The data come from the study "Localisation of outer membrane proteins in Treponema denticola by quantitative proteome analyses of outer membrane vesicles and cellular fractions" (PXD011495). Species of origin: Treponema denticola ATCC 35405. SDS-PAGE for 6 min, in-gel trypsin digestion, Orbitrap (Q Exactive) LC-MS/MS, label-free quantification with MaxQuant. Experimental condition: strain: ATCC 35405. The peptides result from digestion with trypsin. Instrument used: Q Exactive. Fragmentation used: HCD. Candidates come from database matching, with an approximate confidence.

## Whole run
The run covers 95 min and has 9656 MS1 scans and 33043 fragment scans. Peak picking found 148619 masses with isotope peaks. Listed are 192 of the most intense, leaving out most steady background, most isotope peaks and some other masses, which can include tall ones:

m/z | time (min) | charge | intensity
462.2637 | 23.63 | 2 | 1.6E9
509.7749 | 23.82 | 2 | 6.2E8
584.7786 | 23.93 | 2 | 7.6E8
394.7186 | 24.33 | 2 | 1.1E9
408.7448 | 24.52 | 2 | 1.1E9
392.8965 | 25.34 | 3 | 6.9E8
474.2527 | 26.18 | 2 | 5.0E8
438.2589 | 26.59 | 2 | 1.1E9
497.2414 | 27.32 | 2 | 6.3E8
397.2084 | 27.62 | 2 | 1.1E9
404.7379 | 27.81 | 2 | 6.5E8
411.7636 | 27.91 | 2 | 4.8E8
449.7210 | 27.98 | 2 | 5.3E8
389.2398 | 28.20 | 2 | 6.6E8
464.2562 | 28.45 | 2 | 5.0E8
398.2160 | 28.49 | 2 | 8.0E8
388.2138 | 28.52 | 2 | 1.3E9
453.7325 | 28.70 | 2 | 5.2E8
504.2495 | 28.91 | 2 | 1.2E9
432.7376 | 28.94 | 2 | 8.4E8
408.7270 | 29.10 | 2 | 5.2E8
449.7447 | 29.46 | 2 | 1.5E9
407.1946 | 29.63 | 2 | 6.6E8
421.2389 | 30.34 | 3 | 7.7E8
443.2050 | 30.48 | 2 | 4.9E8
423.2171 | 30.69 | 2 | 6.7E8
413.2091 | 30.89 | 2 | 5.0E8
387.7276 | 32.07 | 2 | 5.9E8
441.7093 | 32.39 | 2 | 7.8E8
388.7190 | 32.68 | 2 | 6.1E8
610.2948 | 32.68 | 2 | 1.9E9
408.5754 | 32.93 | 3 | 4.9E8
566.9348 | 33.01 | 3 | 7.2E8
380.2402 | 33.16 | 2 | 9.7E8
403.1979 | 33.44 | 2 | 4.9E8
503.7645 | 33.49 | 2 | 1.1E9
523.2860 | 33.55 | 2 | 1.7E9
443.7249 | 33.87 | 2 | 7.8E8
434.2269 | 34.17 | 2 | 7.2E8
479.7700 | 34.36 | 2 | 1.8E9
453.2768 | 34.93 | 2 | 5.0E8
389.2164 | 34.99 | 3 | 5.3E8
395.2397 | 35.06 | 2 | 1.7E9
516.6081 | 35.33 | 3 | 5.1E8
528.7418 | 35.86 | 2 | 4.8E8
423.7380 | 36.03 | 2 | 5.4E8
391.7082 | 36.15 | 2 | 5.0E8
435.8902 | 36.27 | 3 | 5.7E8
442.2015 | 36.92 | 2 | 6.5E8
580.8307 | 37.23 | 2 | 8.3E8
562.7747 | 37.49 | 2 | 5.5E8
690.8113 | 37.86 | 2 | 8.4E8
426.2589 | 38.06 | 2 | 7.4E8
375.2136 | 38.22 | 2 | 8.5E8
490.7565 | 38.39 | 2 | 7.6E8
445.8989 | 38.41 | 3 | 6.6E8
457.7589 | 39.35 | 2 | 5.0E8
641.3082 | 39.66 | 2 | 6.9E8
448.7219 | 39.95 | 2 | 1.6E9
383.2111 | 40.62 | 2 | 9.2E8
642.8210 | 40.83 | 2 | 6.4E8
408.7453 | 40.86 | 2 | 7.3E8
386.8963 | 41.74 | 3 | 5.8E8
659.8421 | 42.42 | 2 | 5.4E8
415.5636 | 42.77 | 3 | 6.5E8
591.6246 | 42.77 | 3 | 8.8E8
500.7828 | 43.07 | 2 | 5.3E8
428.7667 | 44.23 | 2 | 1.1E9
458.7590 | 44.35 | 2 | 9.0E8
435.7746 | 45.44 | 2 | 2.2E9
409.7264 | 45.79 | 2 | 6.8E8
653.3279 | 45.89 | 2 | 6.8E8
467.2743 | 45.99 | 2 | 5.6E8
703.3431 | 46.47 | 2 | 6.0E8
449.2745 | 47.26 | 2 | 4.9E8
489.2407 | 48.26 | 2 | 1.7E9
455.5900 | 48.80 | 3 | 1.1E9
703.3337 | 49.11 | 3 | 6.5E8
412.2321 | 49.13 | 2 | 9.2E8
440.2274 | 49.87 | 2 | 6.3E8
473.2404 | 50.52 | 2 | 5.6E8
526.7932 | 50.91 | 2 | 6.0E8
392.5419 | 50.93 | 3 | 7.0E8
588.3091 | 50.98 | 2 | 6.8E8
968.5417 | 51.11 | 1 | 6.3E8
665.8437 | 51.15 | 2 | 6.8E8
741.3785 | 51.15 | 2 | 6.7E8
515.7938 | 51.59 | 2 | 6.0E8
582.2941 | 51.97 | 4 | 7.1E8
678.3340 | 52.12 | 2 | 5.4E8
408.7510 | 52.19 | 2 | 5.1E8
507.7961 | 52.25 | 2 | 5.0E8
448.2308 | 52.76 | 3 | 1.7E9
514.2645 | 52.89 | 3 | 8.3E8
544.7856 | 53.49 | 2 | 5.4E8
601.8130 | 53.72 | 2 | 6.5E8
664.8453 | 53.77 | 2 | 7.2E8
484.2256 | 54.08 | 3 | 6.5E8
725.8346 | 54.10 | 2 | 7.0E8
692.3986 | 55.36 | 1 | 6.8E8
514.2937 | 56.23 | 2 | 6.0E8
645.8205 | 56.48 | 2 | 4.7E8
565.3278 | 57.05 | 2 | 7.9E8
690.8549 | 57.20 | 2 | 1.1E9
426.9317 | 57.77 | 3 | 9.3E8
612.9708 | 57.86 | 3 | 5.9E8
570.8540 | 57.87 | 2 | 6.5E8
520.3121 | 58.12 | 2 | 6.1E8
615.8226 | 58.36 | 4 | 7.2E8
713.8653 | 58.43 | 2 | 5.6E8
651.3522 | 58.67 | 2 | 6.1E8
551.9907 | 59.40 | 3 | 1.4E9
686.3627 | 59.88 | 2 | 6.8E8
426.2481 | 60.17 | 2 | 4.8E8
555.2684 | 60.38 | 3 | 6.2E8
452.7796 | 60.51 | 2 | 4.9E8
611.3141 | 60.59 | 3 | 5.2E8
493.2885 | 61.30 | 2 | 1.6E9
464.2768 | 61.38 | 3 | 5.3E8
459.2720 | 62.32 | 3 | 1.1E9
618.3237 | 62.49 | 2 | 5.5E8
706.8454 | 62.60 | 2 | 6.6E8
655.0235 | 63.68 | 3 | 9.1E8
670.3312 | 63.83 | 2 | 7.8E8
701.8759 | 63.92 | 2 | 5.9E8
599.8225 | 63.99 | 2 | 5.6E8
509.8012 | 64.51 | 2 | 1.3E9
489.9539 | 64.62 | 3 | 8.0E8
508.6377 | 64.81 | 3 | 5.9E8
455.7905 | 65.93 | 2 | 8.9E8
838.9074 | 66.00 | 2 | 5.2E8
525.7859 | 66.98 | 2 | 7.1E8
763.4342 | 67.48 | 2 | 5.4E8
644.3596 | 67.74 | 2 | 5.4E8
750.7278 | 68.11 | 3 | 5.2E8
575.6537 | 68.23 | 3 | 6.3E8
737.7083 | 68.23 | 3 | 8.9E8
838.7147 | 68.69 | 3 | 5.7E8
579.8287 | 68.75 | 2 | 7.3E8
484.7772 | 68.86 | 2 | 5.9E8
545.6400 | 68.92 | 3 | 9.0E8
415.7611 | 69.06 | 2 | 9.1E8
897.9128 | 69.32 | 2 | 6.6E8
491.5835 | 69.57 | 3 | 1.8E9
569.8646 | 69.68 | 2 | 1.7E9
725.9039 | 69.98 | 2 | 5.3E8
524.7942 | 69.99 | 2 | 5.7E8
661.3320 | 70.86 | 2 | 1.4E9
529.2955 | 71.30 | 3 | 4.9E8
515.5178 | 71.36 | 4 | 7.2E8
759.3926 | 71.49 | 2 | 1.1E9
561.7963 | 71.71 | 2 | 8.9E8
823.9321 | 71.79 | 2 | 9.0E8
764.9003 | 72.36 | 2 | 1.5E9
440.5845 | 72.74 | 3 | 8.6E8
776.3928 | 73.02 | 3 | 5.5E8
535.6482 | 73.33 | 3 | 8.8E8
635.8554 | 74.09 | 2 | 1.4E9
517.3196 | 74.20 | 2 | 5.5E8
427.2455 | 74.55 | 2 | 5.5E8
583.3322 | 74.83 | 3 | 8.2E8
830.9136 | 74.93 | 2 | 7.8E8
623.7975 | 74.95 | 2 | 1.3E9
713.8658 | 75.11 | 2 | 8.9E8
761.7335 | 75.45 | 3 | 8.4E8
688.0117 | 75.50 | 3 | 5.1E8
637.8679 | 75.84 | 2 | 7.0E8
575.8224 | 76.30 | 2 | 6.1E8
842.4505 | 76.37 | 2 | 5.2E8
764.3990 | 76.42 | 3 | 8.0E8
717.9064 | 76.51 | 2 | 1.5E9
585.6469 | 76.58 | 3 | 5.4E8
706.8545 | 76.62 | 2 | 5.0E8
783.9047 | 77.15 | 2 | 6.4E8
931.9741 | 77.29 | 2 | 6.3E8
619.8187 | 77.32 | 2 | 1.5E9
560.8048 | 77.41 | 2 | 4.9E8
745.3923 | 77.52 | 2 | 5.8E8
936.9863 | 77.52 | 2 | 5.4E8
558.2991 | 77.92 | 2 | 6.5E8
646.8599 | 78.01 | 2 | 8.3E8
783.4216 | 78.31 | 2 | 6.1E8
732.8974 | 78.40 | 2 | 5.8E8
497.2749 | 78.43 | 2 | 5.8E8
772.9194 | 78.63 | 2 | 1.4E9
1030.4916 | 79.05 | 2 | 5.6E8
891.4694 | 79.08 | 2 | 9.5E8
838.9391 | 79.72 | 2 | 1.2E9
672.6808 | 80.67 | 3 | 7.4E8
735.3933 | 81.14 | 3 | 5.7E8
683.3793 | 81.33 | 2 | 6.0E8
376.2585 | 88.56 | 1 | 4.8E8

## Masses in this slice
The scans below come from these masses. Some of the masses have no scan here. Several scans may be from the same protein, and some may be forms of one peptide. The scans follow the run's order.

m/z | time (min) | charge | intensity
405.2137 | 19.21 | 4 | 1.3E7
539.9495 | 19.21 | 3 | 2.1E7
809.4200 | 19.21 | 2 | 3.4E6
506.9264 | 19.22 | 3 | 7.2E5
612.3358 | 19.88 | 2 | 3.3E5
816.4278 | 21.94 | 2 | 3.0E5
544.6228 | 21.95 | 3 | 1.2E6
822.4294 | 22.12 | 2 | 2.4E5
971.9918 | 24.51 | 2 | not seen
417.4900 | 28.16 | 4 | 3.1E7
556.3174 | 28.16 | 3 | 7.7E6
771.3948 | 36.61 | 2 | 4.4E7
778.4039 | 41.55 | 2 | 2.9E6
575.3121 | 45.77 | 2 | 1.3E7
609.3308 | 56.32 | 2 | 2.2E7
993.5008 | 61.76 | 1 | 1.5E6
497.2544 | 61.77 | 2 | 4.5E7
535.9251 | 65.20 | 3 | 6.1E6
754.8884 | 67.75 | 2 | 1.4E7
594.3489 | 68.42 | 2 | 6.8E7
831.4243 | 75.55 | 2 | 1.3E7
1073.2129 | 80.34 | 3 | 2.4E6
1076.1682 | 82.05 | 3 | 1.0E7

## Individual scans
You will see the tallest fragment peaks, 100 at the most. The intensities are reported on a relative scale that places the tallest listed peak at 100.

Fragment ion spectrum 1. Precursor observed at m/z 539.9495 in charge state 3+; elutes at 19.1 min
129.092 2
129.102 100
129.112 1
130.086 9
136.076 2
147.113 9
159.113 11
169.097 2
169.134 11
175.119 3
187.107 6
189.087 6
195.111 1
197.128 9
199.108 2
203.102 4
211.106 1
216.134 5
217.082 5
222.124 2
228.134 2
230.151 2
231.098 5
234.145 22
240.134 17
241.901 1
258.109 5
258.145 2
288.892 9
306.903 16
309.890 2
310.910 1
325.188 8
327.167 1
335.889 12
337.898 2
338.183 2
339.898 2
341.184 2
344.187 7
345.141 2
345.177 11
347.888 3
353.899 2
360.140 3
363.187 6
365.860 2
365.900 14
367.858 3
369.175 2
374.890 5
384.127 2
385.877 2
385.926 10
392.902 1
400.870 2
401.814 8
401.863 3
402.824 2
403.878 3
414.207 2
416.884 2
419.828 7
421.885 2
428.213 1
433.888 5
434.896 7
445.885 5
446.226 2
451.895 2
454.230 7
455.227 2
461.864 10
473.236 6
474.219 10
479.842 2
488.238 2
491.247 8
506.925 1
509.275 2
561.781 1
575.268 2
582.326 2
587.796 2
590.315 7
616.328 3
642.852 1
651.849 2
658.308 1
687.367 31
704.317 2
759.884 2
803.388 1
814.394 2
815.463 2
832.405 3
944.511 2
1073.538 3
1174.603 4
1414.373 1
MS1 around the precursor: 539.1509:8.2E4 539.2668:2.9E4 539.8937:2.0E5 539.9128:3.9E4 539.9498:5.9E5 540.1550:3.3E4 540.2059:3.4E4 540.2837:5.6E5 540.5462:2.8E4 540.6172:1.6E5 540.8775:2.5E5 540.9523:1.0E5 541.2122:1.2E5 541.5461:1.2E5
Marked peaks:
129.102 → y1-H2O
130.086 → y1-NH3
147.113 → y1
159.113 → a2
169.097 → b2-H2O
187.107 → b2
216.134 → y2-H2O
234.145 → y2
325.188 → int PVQ
344.187 → y6++
345.141 → int QES
345.177 → y3-H2O
360.140 → int TEE
363.187 → y3
446.226 → int SEKT
454.230 → int PVQE
473.236 → y4-H2O
474.219 → y4-NH3
488.238 → int EKTE
491.247 → y4
506.925 → y13+++
587.796 → y10++
590.315 → y5
651.849 → y11++
687.367 → y6
759.884 → y13++
803.388 → b7
815.463 → y7
944.511 → y8
1073.538 → y9
1174.603 → y10
Putative peptide: VSEKTEEKPVQESK - 99%
Source protein: Chemotaxis protein CheA (cheA, F7IW68)

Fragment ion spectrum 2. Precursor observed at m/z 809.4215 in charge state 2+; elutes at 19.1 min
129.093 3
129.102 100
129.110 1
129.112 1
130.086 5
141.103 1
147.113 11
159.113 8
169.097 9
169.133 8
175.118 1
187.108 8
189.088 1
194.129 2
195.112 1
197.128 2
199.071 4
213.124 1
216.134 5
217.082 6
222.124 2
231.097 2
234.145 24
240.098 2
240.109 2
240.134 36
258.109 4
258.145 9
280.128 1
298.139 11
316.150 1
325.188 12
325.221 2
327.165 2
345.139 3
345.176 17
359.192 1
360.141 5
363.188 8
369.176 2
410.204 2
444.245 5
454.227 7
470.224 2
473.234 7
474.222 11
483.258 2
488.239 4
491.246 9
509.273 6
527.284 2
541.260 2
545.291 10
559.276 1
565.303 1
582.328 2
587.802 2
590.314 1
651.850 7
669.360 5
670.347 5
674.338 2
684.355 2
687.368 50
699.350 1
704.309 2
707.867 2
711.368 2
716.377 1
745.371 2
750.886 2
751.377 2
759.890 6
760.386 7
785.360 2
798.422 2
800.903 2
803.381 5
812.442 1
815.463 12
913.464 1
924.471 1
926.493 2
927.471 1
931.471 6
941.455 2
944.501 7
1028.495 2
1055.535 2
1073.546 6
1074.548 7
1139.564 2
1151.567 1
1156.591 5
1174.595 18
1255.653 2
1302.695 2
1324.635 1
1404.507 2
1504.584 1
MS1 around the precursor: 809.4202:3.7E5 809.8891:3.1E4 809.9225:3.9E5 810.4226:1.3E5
The same neutral mass as scan 1, at another charge and at about the same time. Recurring here: that scan's y6, y7, y8, y9, y10, y10++, y11++ and y13++.
Marked peaks:
129.102 → y1-H2O
130.086 → y1-NH3
147.113 → y1
159.113 → a2
169.097 → b2-H2O
169.133 → int PV-CO
187.108 → b2
189.088 → int SE-CO
197.128 → int PV
199.071 → int SE-H2O
216.134 → y2-H2O
217.082 → int SE
231.097 → int TE
234.145 → y2
240.098 → int QE-H2O
240.134 → int EK-H2O
258.109 → int QE
258.145 → int EK
298.139 → b3-H2O
316.150 → b3
325.188 → int PVQ
325.221 → int KPV
345.139 → int QES
345.176 → y3-H2O
359.192 → int EKT
360.141 → int TEE
363.188 → y3
444.245 → b4
454.227 → int PVQE
473.234 → y4-H2O
474.222 → y4-NH3
488.239 → int EKTE
491.246 → y4
527.284 → b5-H2O
541.260 → int PVQES
545.291 → b5
587.802 → y10++
590.314 → y5
651.850 → y11++
669.360 → y6-H2O
670.347 → y6-NH3
674.338 → b6
687.368 → y6
716.377 → y12++
750.886 → y13-H2O++
751.377 → y13-NH3++
759.890 → y13++
760.386 → y13++ 13C
785.360 → b7-H2O
800.903 → precursor-NH3++
803.381 → b7
815.463 → y7
913.464 → b8-H2O
926.493 → y8-H2O
927.471 → y8-NH3
931.471 → b8
944.501 → y8
1055.535 → y9-H2O
1073.546 → y9
1074.548 → y9 13C
1156.591 → y10-H2O
1174.595 → y10
1255.653 → b11
1302.695 → y11
Putative peptide: VSEKTEEKPVQESK - 99%
Source protein: Chemotaxis protein CheA (cheA, F7IW68)

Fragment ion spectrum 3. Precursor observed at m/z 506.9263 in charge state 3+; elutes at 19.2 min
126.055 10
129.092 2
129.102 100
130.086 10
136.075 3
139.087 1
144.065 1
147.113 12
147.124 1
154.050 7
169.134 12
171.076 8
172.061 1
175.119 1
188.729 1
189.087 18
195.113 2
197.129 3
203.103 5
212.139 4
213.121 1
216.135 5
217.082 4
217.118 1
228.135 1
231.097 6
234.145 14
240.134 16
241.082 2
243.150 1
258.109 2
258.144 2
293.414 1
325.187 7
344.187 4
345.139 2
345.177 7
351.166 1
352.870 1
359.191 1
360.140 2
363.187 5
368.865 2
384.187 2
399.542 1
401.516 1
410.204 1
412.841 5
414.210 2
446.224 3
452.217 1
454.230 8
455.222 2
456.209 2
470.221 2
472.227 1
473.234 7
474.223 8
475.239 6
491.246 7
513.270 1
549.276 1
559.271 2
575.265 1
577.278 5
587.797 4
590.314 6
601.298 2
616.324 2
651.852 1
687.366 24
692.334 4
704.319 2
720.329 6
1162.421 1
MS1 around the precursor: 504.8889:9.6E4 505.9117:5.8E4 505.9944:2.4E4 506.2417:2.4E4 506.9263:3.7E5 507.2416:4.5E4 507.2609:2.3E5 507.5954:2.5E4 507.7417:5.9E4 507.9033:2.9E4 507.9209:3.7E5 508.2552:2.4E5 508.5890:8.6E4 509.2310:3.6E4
Relative to scan 1, the neutral mass is about 99.07 Da lighter. The two peak together, so the shorter may have broken off the longer in the ion source. Shared peaks include scan 1's y2, y3, y4, y5, y6, y6++, y10++ and y11++.
Marked peaks:
129.102 → y1-H2O
130.086 → y1-NH3
147.113 → y1
189.087 → a2
216.135 → y2-H2O
217.082 → b2
217.118 → y2-NH3
234.145 → y2
325.187 → int PVQ
344.187 → y6++
345.139 → int QES
345.177 → b3
359.191 → int EKT
360.140 → int TEE
363.187 → y3
446.224 → b4
454.230 → int PVQE
473.234 → y4-H2O
474.223 → y4-NH3
491.246 → y4
575.265 → b5
587.797 → y10++
590.314 → y5
651.852 → y11++
687.366 → y6
Putative peptide: SEKTEEKPVQESK - 99%
Source protein: Chemotaxis protein CheA (cheA, F7IW68)

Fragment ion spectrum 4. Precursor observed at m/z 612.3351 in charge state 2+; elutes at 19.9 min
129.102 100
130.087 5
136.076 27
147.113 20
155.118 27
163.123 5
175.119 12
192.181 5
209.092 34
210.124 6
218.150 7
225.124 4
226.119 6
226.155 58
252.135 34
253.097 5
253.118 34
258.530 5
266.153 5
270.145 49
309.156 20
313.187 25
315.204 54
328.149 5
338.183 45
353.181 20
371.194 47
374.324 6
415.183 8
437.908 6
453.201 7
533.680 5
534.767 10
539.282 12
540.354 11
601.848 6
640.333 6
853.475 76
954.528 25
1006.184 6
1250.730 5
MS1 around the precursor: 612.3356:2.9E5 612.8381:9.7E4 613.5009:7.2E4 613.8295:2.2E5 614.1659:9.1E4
Marked peaks:
129.102 → y1-H2O
130.087 → y1-NH3
147.113 → y1
218.150 → y2
226.155 → int PK
252.135 → b2-H2O
253.118 → b2-NH3
270.145 → b2
313.187 → int SPK
315.204 → y3
328.149 → int TPE
353.181 → b3-H2O
371.194 → b3
415.183 → int TPES
539.282 → b10++
540.354 → y5
853.475 → y8
954.528 → y9
Putative peptide: [Delta:H(2)C(2)]-DKTPESPKPAK - 60%; or something else - 40%
Source protein: Chemotaxis protein CheA (cheA, F7IW68), if the peptide is right

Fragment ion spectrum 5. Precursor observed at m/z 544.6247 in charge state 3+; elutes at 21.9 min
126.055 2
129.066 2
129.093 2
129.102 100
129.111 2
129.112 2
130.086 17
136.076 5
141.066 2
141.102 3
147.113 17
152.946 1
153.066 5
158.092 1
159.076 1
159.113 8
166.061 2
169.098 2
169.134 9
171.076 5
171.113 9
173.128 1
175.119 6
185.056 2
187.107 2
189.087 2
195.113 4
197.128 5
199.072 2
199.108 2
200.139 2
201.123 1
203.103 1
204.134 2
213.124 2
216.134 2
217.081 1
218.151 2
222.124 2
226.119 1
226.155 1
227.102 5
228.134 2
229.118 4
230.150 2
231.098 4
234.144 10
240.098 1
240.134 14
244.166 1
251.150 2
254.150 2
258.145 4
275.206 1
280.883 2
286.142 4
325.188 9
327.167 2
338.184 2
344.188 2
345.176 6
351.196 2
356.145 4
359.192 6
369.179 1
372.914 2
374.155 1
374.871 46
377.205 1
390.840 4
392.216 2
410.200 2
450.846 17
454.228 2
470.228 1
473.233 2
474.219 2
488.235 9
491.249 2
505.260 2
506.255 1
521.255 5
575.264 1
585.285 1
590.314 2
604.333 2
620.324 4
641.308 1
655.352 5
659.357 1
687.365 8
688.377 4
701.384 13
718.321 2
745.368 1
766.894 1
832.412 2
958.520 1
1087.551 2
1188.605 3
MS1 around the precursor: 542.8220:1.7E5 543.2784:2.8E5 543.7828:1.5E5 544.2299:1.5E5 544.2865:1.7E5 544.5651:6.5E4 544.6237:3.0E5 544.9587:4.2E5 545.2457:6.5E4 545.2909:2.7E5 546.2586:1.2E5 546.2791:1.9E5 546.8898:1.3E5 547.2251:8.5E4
Against scan 2, this peptide measures about 14.02 Da heavier. Recurring here: scan 2's b2, y1 and y2. Moved by the same mass: scan 2's y3 to 377.205, y4 to 505.260, y5 to 604.333, y6 to 701.384, y8 to 958.520.
Marked peaks:
129.102 → y1-H2O
130.086 → y1-NH3
147.113 → y1
159.113 → a2
169.098 → b2-H2O
187.107 → b2
216.134 → y2-H2O
234.144 → y2
325.188 → int PVQ
327.167 → int SEK-H2O
345.176 → int SEK
351.196 → y6++
359.192 → y3-H2O
377.205 → y3
488.235 → y4-NH3
505.260 → y4
506.255 → b9-NH3++
604.333 → y5
701.384 → y6
766.894 → y13++
958.520 → y8
1087.551 → y9
1188.605 → y10
Putative peptide: VSEKTEEKPVQE[Methyl]SK - 85%; or something else - 15%
Source protein: Chemotaxis protein CheA (cheA, F7IW68)

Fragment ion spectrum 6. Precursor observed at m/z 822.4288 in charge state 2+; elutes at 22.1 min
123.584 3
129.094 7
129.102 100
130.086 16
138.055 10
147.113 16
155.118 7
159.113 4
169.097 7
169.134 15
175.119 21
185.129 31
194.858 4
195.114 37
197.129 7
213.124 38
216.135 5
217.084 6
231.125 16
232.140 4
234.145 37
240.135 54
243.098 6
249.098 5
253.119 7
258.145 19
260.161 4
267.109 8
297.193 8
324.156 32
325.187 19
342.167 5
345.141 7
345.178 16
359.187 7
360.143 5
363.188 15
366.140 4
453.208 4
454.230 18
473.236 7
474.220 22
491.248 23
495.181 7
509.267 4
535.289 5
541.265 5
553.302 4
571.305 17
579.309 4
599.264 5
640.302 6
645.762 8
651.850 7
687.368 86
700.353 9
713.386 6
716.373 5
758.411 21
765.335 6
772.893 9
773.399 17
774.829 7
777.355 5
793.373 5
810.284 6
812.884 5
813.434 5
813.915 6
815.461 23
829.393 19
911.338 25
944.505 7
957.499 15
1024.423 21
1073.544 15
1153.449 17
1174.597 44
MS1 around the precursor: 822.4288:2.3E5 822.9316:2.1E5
Compared with scan 2, the neutral mass is about 26.01 Da heavier. Shared peaks include that scan's y4, y6, y7, y8, y9, y10, y11++ and y12++. Shifted by that mass: that scan's b2 to 213.124, b3 to 342.167, b5 to 571.305, b6 to 700.353, b7 to 829.393.
Marked peaks:
129.102 → y1-H2O
130.086 → y1-NH3
147.113 → y1
169.134 → int PV-CO
185.129 → a2
195.114 → b2-H2O
197.129 → int PV
213.124 → b2
216.135 → y2-H2O
217.084 → int SE
234.145 → y2
240.135 → int EK-H2O
258.145 → int EK
324.156 → b3-H2O
325.187 → int PVQ
342.167 → b3
345.141 → int QES
345.178 → y3-H2O
360.143 → int TEE
363.188 → y3
454.230 → int PVQE
473.236 → y4-H2O
474.220 → y4-NH3
491.248 → y4
541.265 → int PVQES
553.302 → b5-H2O
571.305 → b5
651.850 → y11++
687.368 → y6
700.353 → b6
716.373 → y12++
813.915 → precursor-NH3++
815.461 → y7
829.393 → b7
944.505 → y8
957.499 → b8
1073.544 → y9
1174.597 → y10
Putative peptide: [Delta:H(2)C(2)]-VSEKTEEKPVQESK - 80%; or something else - 20%
Source protein: Chemotaxis protein CheA (cheA, F7IW68), if the peptide is right

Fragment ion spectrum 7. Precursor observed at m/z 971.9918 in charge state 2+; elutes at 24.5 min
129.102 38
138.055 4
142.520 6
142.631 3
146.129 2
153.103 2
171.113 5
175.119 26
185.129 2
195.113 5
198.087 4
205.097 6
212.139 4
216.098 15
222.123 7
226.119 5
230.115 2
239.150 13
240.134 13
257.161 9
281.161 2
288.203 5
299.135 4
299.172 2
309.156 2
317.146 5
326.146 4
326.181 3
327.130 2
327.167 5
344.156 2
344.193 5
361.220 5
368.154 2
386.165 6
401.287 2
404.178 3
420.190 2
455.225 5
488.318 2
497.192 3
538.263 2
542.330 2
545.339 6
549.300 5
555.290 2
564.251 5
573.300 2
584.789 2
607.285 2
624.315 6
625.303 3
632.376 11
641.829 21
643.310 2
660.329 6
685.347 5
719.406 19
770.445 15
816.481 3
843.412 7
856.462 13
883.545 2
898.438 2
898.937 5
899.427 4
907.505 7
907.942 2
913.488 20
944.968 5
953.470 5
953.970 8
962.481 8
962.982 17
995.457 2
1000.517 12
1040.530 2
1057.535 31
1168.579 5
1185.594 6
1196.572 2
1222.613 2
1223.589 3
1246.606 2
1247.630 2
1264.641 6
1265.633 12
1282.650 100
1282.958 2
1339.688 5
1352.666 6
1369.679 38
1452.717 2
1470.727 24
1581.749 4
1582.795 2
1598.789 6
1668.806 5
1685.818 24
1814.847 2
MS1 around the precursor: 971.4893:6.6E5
Marked peaks:
175.119 → y1
198.087 → int QS-H2O
216.098 → int QS
226.119 → int PQ
230.115 → int QT
239.150 → b2-H2O
240.134 → b2-NH3
257.161 → b2
288.203 → y2
299.135 → int SQT-H2O
317.146 → int SQT
326.146 → int QSQ-H2O
326.181 → b3-H2O
327.167 → b3-NH3
344.156 → int QSQ
344.193 → b3
401.287 → y3
404.178 → int SQTS
455.225 → b4-NH3
488.318 → y4
545.339 → y5
555.290 → b5-H2O
564.251 → int PQGSGH
573.300 → b5
584.789 → y12-NH3++
632.376 → y6
641.829 → y13++
643.310 → b6-NH3
660.329 → b6
685.347 → y14++
719.406 → y7
843.412 → y17++
856.462 → y8
898.438 → y18-H2O++
898.937 → y18-NH3++
913.488 → y9
962.481 → precursor-H2O++
962.982 → precursor-NH3++
1000.517 → y10
1057.535 → y11
1168.579 → y12-NH3
1185.594 → y12
1223.589 → b12
1264.641 → y13-H2O
1265.633 → y13-NH3
1282.650 → y13
1352.666 → y14-NH3
1369.679 → y14
1452.717 → y15-H2O
1470.727 → y15
1581.749 → y16-NH3
1598.789 → y16
1668.806 → y17-NH3
1685.818 → y17
Putative peptide: KQSQTSPQGSGHSSGSILR picked at isotope +1 - 99%
Source protein: Chemotaxis protein CheA (cheA, F7IW68)

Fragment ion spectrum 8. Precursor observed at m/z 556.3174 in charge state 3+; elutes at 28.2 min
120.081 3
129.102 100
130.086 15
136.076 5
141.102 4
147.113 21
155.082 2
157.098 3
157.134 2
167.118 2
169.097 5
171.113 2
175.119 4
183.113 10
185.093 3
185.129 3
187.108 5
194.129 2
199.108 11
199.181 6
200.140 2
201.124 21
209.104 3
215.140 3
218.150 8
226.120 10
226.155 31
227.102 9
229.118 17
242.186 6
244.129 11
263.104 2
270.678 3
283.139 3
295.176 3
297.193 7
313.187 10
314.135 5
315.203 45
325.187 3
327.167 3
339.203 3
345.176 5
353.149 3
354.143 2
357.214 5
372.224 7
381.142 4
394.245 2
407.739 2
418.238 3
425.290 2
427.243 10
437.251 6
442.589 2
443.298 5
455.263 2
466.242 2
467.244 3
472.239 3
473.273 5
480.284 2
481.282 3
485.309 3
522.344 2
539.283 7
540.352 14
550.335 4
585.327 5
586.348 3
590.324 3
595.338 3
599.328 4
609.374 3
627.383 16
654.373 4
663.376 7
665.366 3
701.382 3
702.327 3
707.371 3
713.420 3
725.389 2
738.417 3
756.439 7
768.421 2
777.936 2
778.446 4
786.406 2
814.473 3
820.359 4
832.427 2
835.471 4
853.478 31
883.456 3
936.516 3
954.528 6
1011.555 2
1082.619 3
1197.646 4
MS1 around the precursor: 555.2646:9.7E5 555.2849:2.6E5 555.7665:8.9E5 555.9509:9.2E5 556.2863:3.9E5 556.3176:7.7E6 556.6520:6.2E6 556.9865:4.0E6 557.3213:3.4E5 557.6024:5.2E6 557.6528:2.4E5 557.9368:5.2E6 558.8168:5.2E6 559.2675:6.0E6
Marked peaks:
129.102 → y1-H2O
130.086 → y1-NH3
141.102 → int PA-CO
147.113 → y1
157.098 → int SP-CO
169.097 → int PA
171.113 → int TP-CO
185.093 → int SP
199.108 → int TP
200.140 → y2-H2O
201.124 → a2
218.150 → y2
226.155 → int PK
227.102 → int PE
229.118 → b2
242.186 → int IK
244.129 → int KD
270.678 → y5++
295.176 → int SPK-H2O
297.193 → y3-H2O
313.187 → int SPK
314.135 → int PES
315.203 → y3
327.167 → int DKT-H2O
345.176 → int DKT
357.214 → b6++
372.224 → int KDK
394.245 → int PKPA
407.739 → b7++
418.238 → y8-H2O++
425.290 → y4-H2O
427.243 → y8++
442.589 → y12+++
443.298 → y4
472.239 → int DIKD
473.273 → int KDKT
480.284 → y13+++
485.309 → int IKDK
539.283 → int PESPK
540.352 → y5
585.327 → b5
590.324 → y11-H2O++
599.328 → y11++
609.374 → y6-H2O
627.383 → y6
654.373 → y12-H2O++
663.376 → y12++
713.420 → b6
738.417 → y7-H2O
768.421 → y14-H2O++
814.473 → b7
835.471 → y8-H2O
853.478 → y8
936.516 → y9-H2O
954.528 → y9
1082.619 → y10
1197.646 → y11
Putative peptide: LDIKDKTPESPKPAK - 99%
Source protein: Chemotaxis protein CheA (cheA, F7IW68)

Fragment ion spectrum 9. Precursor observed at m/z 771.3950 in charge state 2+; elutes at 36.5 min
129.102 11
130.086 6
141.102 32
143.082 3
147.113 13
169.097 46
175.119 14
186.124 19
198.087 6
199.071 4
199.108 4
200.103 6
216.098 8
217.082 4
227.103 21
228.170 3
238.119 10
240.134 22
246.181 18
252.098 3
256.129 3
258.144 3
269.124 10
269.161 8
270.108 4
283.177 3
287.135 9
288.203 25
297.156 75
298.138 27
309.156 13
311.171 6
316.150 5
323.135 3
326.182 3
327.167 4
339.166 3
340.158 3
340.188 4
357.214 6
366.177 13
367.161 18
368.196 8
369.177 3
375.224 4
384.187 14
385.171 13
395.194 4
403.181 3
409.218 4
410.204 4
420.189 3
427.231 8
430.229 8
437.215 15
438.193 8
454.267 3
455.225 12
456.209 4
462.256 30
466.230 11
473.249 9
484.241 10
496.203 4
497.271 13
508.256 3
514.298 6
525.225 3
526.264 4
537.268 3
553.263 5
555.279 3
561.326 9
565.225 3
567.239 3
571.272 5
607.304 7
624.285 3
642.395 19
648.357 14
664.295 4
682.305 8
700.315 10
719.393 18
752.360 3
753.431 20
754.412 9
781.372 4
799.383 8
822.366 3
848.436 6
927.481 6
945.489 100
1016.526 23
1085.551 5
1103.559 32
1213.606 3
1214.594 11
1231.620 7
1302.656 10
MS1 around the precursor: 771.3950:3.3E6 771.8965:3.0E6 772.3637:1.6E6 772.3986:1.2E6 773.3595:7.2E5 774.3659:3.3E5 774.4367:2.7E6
Marked peaks:
129.102 → y1-H2O
130.086 → y1-NH3
143.082 → b2
147.113 → y1
228.170 → y2-H2O
238.119 → int SAP-H2O
240.134 → b3
246.181 → y2
256.129 → int SAP
258.144 → int ASV
269.124 → int AQS-H2O
283.177 → a4
287.135 → int AQS
297.156 → int PAQ
298.138 → int APE
311.171 → b4
316.150 → int VSE
357.214 → y3-H2O
368.196 → int APAQ
369.177 → int APEA
375.224 → y3
384.187 → int PAQS
385.171 → int SAPE
403.181 → int SVSE
455.225 → int PAQSA
462.256 → y4
473.249 → y9++
484.241 → int PEASV
508.256 → b6-H2O
526.264 → b6
561.326 → y5
571.272 → int PEASVS
607.304 → y12-H2O++
648.357 → y6
719.393 → y7
848.436 → y8
927.481 → y9-H2O
945.489 → y9
1016.526 → y10
1085.551 → y11-H2O
1103.559 → y11
1213.606 → y12-H2O
1214.594 → y12-NH3
1231.620 → y12
1302.656 → y13
Putative peptide: AAPAQSAPEASVSEVK - 99%
Source protein: Chemotaxis protein CheA (cheA, F7IW68)

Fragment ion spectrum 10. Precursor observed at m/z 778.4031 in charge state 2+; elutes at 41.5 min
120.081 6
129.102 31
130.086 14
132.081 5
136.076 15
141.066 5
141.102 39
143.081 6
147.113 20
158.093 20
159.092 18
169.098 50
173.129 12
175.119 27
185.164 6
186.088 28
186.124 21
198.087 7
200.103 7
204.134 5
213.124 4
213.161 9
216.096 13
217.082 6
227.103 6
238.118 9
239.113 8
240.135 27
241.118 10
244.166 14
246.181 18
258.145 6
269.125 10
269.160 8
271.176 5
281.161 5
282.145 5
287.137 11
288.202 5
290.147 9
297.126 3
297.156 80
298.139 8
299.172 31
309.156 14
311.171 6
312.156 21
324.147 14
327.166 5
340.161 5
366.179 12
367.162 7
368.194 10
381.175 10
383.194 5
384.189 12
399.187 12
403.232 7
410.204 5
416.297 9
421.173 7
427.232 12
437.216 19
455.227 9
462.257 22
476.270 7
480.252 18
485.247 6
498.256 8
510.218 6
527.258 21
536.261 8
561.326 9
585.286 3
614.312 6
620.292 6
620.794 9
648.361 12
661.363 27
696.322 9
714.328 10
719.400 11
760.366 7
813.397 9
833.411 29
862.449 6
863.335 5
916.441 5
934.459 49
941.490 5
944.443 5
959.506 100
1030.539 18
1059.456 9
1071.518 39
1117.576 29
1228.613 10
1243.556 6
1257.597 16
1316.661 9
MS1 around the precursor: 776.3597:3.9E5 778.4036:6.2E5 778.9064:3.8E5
Relative to scan 9, the neutral mass is about 14.02 Da heavier. The peaks in common include that scan's b3, b4, y1, y2, y4, y5, y6 and y7. Shifted by that mass, divided by the ion's charge: scan 9's y8 to 862.449, y9 to 959.506, y9++ to 480.252, y10 to 1030.539, y11 to 1117.576.
Marked peaks:
129.102 → y1-H2O
130.086 → y1-NH3
143.081 → b2
147.113 → y1
240.135 → b3
246.181 → y2
258.145 → int ASV
269.125 → int AQS-H2O
287.137 → int AQS
297.156 → int PAQ
311.171 → b4
312.156 → int APE[Methyl]
368.194 → int APAQ
383.194 → int APE[Methyl]A
384.189 → int PAQS
399.187 → int SAPE[Methyl]
455.227 → int PAQSA
462.257 → y4
480.252 → y9++
498.256 → int PE[Methyl]ASV
561.326 → y5
585.286 → int PE[Methyl]ASVS
614.312 → y12-H2O++
648.361 → y6
719.400 → y7
862.449 → y8
941.490 → y9-H2O
959.506 → y9
1030.539 → y10
1117.576 → y11
1228.613 → y12-NH3
1316.661 → y13
Putative peptide: AAPAQSAPE[Methyl]ASVSEVK - 90%
Source protein: Chemotaxis protein CheA (cheA, F7IW68)

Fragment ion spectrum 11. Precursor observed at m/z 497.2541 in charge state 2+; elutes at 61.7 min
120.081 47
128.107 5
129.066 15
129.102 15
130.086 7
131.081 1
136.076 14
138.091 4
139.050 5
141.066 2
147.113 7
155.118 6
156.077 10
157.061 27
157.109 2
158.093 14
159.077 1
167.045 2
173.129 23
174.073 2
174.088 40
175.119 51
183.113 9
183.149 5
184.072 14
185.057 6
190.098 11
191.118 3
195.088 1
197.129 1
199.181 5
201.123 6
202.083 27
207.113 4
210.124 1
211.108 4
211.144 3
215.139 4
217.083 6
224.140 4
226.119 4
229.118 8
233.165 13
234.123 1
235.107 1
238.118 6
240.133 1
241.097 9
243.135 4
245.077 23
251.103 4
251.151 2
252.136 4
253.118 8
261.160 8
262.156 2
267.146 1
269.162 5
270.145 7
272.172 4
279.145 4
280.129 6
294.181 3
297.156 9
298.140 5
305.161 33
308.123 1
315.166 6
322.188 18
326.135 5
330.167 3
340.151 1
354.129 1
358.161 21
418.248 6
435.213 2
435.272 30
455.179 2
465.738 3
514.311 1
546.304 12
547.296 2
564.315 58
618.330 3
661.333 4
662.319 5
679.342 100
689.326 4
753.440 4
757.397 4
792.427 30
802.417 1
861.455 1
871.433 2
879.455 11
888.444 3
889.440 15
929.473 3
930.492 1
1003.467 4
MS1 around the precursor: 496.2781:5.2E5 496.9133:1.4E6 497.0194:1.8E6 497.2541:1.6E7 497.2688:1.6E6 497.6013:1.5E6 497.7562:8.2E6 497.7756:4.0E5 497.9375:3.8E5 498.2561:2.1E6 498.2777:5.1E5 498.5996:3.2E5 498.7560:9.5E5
Marked peaks:
120.081 → F immonium
157.109 → y1-H2O
158.093 → y1-NH3
173.129 → int SI-CO
174.088 → a2
175.119 → y1
183.113 → int SI-H2O
184.072 → b2-H2O
185.057 → b2-NH3
201.123 → int SI
202.083 → b2
215.139 → int EI-CO
217.083 → int DE-CO
229.118 → int ID
233.165 → int IF-CO
243.135 → int EI
245.077 → int DE
261.160 → int IF
297.156 → b3-H2O
298.140 → b3-NH3
305.161 → y2-NH3
315.166 → b3
322.188 → y2
340.151 → int IDE-H2O
358.161 → int IDE
418.248 → y3-NH3
435.272 → y3
546.304 → y4-H2O
564.315 → y4
661.333 → y5-H2O
662.319 → y5-NH3
679.342 → y5
792.427 → y6
861.455 → y7-H2O
879.455 → y7
Putative peptide: NSIDEIFR - 99%
Source protein: Chemotaxis protein CheA (cheA, F7IW68)

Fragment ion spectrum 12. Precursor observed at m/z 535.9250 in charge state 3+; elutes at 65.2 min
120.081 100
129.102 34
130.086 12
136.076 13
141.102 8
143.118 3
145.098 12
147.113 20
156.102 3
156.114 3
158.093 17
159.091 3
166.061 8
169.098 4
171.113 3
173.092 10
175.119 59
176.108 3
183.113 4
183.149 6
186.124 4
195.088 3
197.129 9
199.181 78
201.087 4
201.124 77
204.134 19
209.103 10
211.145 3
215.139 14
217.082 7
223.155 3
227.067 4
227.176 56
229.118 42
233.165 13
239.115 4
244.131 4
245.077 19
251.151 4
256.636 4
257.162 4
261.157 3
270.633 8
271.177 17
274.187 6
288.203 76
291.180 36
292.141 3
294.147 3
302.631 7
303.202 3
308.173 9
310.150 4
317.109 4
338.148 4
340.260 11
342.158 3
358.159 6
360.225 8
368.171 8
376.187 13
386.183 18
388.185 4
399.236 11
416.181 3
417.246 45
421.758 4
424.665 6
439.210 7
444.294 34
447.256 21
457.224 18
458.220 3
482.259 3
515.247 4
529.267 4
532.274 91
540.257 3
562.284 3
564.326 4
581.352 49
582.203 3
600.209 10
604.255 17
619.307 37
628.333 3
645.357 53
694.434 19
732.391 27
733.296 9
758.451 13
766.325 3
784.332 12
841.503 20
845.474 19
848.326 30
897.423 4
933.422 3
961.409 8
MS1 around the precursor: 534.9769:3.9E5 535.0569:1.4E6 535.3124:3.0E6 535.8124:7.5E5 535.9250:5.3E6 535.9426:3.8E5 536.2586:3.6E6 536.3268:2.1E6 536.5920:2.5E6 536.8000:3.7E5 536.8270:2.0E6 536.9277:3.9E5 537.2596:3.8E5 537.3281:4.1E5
Marked peaks:
120.081 → F immonium
158.093 → y1-NH3
175.119 → y1
271.177 → y2-NH3
288.203 → y2
292.141 → int THA-H2O
302.631 → b5++
310.150 → int THA
358.159 → int EDL
368.171 → b3-H2O
386.183 → b3
399.236 → y3-H2O
417.246 → y3
424.665 → b7++
439.210 → b4-H2O
457.224 → b4
515.247 → y4-NH3
532.274 → y4
540.257 → b5-CH4SO
604.255 → b5
628.333 → y5-NH3
645.357 → y5
733.296 → b6
784.332 → b7-CH4SO
848.326 → b7
961.409 → b8
Putative peptide: FTHAM[Oxidation]EDLLDEIR - 99%
Source protein: Chemotaxis protein CheA (cheA, F7IW68)

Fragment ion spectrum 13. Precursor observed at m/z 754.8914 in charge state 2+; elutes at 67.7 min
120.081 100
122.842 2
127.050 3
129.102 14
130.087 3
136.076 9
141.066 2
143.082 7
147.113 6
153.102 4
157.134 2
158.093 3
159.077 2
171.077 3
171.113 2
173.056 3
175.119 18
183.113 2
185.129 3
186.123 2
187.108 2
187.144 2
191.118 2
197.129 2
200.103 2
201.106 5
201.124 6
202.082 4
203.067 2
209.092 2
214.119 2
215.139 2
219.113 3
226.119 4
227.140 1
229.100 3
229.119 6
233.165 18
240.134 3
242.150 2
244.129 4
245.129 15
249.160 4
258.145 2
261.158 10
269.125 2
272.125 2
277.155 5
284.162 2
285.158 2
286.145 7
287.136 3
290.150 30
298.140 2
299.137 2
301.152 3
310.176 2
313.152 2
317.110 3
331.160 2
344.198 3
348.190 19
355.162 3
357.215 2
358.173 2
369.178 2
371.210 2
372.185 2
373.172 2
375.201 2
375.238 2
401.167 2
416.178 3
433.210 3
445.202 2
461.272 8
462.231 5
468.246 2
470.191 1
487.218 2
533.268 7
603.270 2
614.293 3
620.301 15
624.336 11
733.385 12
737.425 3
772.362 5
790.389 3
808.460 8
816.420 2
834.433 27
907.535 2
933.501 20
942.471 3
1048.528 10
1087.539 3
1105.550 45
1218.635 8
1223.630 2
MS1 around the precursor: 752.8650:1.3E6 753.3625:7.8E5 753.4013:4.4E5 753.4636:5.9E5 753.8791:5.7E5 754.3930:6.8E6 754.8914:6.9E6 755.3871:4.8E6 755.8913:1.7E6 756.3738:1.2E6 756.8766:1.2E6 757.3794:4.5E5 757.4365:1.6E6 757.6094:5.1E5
Marked peaks:
120.081 → F immonium
141.066 → int SA-H2O
143.082 → b2
158.093 → y1-NH3
159.077 → int SA
171.113 → int IG
173.056 → int GD
175.119 → y1
183.113 → int VT-H2O
187.144 → int TL-CO
191.118 → int AF-CO
197.129 → int TL-H2O
201.124 → int VT
215.139 → int TL
219.113 → int AF
233.165 → int FI-CO
261.158 → int FI
272.125 → int GDV
287.136 → y2-NH3
290.150 → b3
358.173 → y3-NH3
373.172 → int GDVT
375.201 → y3
433.210 → int FIGD
445.202 → y4-NH3
462.231 → y4
533.268 → y5
603.270 → y6-NH3
620.301 → y6
733.385 → y7
816.420 → y8-H2O
834.433 → y8
933.501 → y9
1048.528 → y10
1087.539 → y11-H2O
1105.550 → y11
1218.635 → y12
Putative peptide: AAFIGDVTLSASAER picked at isotope +1 - 99%
Source protein: Chemotaxis protein CheA (cheA, F7IW68)

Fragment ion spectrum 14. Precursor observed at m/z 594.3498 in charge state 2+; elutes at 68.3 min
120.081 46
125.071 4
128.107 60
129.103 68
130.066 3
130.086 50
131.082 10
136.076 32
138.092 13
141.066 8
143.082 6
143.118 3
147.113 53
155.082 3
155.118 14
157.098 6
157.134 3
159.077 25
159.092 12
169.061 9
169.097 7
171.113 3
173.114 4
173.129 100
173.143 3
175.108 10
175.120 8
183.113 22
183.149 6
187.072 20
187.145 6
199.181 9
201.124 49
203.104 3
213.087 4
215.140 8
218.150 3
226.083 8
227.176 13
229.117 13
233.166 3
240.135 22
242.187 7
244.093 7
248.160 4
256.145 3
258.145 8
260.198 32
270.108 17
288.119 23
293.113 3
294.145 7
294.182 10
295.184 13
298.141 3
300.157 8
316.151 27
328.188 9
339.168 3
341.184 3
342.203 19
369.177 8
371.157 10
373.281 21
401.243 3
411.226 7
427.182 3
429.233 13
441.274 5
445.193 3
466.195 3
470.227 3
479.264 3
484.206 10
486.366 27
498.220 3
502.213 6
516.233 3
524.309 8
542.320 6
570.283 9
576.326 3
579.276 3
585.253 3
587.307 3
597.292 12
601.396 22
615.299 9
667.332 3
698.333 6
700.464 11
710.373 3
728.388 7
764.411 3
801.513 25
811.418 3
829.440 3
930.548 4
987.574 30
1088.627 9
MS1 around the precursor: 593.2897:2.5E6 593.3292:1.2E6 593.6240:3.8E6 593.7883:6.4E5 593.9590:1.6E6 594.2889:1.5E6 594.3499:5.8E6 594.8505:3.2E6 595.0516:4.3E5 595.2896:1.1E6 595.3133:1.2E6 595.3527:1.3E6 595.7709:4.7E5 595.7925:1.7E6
Marked peaks:
129.103 → y1-H2O
130.086 → y1-NH3
147.113 → y1
173.129 → a2
183.113 → b2-H2O
201.124 → b2
240.135 → b3-H2O
242.187 → y2-H2O
258.145 → b3
260.198 → y2
270.108 → int TGE-H2O
288.119 → int TGE
298.141 → int TVD-H2O
316.151 → int TVD
328.188 → int VDL
342.203 → int DLL
369.177 → b4-H2O
373.281 → y3
429.233 → int TVDL
441.274 → int VDLL
445.193 → int ETVD
470.227 → b5-H2O
486.366 → y4
587.307 → b6
601.396 → y5
700.464 → y6
801.513 → y7
930.548 → y8
987.574 → y9
1088.627 → y10
Putative peptide: VTGETVDLLLK - 99%
Source protein: Chemotaxis protein CheA (cheA, F7IW68)

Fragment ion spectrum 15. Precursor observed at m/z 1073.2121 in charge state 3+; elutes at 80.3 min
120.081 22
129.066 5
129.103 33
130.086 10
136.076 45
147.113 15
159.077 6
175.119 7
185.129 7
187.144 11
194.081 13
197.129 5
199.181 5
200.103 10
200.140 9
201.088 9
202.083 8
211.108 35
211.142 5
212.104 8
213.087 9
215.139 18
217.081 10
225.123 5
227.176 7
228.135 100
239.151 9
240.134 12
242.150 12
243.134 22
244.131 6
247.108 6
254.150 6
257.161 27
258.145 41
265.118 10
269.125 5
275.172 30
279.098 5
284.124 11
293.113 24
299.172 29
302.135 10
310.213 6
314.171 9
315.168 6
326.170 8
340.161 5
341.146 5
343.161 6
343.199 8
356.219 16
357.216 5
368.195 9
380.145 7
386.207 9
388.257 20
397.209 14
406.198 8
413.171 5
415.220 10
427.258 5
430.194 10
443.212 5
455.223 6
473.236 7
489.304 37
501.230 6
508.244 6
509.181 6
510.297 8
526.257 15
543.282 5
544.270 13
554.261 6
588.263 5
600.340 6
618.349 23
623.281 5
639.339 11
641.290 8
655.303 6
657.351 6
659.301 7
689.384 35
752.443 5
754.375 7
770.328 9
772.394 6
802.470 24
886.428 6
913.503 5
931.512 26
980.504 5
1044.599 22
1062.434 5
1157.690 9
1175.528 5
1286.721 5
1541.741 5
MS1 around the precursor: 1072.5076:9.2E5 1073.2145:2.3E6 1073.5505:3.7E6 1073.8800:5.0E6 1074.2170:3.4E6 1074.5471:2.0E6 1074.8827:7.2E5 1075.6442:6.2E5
Marked peaks:
120.081 → F immonium
129.103 → y1-H2O
130.086 → y1-NH3
136.076 → Y immonium
147.113 → y1
159.077 → int AS
185.129 → int LA
187.144 → int TI-CO
197.129 → int TI-H2O
199.181 → int IL-CO
200.103 → int QA
200.140 → a2
201.088 → int AE
202.083 → int SN
211.108 → b2-NH3
215.139 → int TI
217.081 → int SE
225.123 → int EI-H2O
227.176 → int IL
228.135 → b2
242.150 → int IQ
243.134 → int EI
244.131 → int KD
257.161 → y2-H2O
258.145 → y2-NH3
265.118 → int EY-CO
275.172 → y2
279.098 → int DY
284.124 → int AET-H2O
293.113 → int EY
299.172 → b3
302.135 → int AET
314.171 → int ELA
315.168 → int SNL
343.161 → int NLD
343.199 → int TIQ
356.219 → int EIL
357.216 → int DIK
368.195 → b4-H2O
380.145 → int SEY
386.207 → b4
388.257 → y3
406.198 → int YEI
415.220 → int LAET
427.258 → int LELA
430.194 → int SNLD
443.212 → int ELAE
489.304 → y4
544.270 → b6
554.261 → int KDYF
600.340 → y5-H2O
618.349 → y5
641.290 → b7-NH3
689.384 → y6
754.375 → b8-NH3
802.470 → y7
886.428 → b9
913.503 → y8-H2O
931.512 → y8
1044.599 → y9
1157.690 → y10
1286.721 → y11
Putative peptide: VQASASNLDIKDYFSEYEILELAETIQK - 98%
Source protein: Chemotaxis protein CheA (cheA, F7IW68)

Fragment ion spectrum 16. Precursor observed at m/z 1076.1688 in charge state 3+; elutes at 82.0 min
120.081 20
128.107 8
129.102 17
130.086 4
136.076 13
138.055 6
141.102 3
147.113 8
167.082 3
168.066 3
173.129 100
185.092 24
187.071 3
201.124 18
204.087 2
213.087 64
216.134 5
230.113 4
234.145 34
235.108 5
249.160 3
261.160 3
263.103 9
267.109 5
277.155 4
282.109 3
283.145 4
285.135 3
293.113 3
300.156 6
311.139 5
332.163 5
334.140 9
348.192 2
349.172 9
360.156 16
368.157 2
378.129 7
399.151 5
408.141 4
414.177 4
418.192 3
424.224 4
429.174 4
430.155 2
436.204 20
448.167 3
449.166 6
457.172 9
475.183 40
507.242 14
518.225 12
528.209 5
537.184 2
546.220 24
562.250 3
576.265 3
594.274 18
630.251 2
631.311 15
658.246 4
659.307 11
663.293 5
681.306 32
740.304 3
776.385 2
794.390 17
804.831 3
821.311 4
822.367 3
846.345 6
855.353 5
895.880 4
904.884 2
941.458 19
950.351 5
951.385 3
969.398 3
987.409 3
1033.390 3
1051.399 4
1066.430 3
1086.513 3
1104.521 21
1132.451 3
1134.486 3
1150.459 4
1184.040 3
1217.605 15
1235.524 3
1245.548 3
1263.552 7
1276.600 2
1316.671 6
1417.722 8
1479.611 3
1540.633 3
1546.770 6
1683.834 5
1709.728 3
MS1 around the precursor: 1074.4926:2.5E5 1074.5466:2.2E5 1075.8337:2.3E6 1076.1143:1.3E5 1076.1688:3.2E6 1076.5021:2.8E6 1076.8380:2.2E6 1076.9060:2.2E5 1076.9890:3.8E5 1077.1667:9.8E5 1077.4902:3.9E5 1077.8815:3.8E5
Marked peaks:
120.081 → F immonium
129.102 → y1-H2O
130.086 → y1-NH3
136.076 → Y immonium
147.113 → y1
173.129 → a2
185.092 → int PD-CO
187.071 → int DA
201.124 → b2
213.087 → int PD
216.134 → y2-H2O
234.145 → y2
235.108 → int DF-CO
249.160 → int LY-CO
261.160 → int FL
263.103 → int DF
267.109 → int HE
277.155 → int LY
283.145 → int YF-CO
285.135 → int FH
293.113 → int YE
300.156 → int DAL
311.139 → int YF
334.140 → int FDA
348.192 → int ALY
349.172 → y3
360.156 → int PDF
368.157 → int HET
378.129 → int DFD
408.141 → int YED
414.177 → int EFH
418.192 → y4-H2O
424.224 → int IYF
436.204 → y4
449.166 → int DFDA
475.183 → int PDFD
507.242 → y5
537.184 → int YEDE
546.220 → int PDFDA
576.265 → y6-H2O
594.274 → y6
659.307 → int PDFDAL
663.293 → y7-H2O
681.306 → y7
776.385 → y8-H2O
794.390 → y8
895.880 → b15-H2O++
904.884 → b15++
941.458 → y9
1086.513 → y10-H2O
1104.521 → y10
1184.040 → y20++
1217.605 → y11
1316.671 → y12
1417.722 → y13
1546.770 → y14
1683.834 → y15
Putative peptide: TVPDFDALYEDEFHETVIYFLSSASDSK picked at isotope +1 - 99%
Source protein: Chemotaxis protein CheA (cheA, F7IW68)

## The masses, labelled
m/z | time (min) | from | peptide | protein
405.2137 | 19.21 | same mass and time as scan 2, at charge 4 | VSEKTEEKPVQESK | cheA
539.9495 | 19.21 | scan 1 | VSEKTEEKPVQESK | cheA
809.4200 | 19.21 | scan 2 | VSEKTEEKPVQESK | cheA
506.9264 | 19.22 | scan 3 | SEKTEEKPVQESK | cheA
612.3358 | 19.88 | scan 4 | [Delta:H(2)C(2)]-DKTPESPKPAK (uncertain) | cheA, if the peptide is right
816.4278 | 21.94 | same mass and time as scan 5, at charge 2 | VSEKTEEKPVQE[Methyl]SK | cheA
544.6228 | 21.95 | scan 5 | VSEKTEEKPVQE[Methyl]SK | cheA
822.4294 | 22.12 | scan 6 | [Delta:H(2)C(2)]-VSEKTEEKPVQESK (uncertain) | cheA, if the peptide is right
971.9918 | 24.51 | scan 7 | KQSQTSPQGSGHSSGSILR picked at isotope +1 | cheA
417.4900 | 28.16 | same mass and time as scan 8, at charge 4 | LDIKDKTPESPKPAK | cheA
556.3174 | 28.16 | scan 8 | LDIKDKTPESPKPAK | cheA
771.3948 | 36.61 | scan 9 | AAPAQSAPEASVSEVK | cheA
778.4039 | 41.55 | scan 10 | AAPAQSAPE[Methyl]ASVSEVK | cheA
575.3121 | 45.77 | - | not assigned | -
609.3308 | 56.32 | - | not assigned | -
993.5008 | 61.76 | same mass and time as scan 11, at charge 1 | NSIDEIFR | cheA
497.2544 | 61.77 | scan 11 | NSIDEIFR | cheA
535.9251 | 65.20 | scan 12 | FTHAM[Oxidation]EDLLDEIR | cheA
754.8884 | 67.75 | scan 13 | AAFIGDVTLSASAER picked at isotope +1 | cheA
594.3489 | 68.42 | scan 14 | VTGETVDLLLK | cheA
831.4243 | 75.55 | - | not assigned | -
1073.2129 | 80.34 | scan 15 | VQASASNLDIKDYFSEYEILELAETIQK | cheA
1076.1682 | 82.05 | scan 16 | TVPDFDALYEDEFHETVIYFLSSASDSK picked at isotope +1 | cheA

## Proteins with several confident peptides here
- Scans 1, 2, 3, 5, 7, 8, 9, 10, 11, 12, 13, 14, 15 and 16: 11 peptides of Chemotaxis protein CheA (cheA, F7IW68). These scans cover residues 42-49, 69-81, 87-97, 160-187, 225-252, 257-316 and 325-343 of its 801 residues. Scans 4 and 6 may belong here too.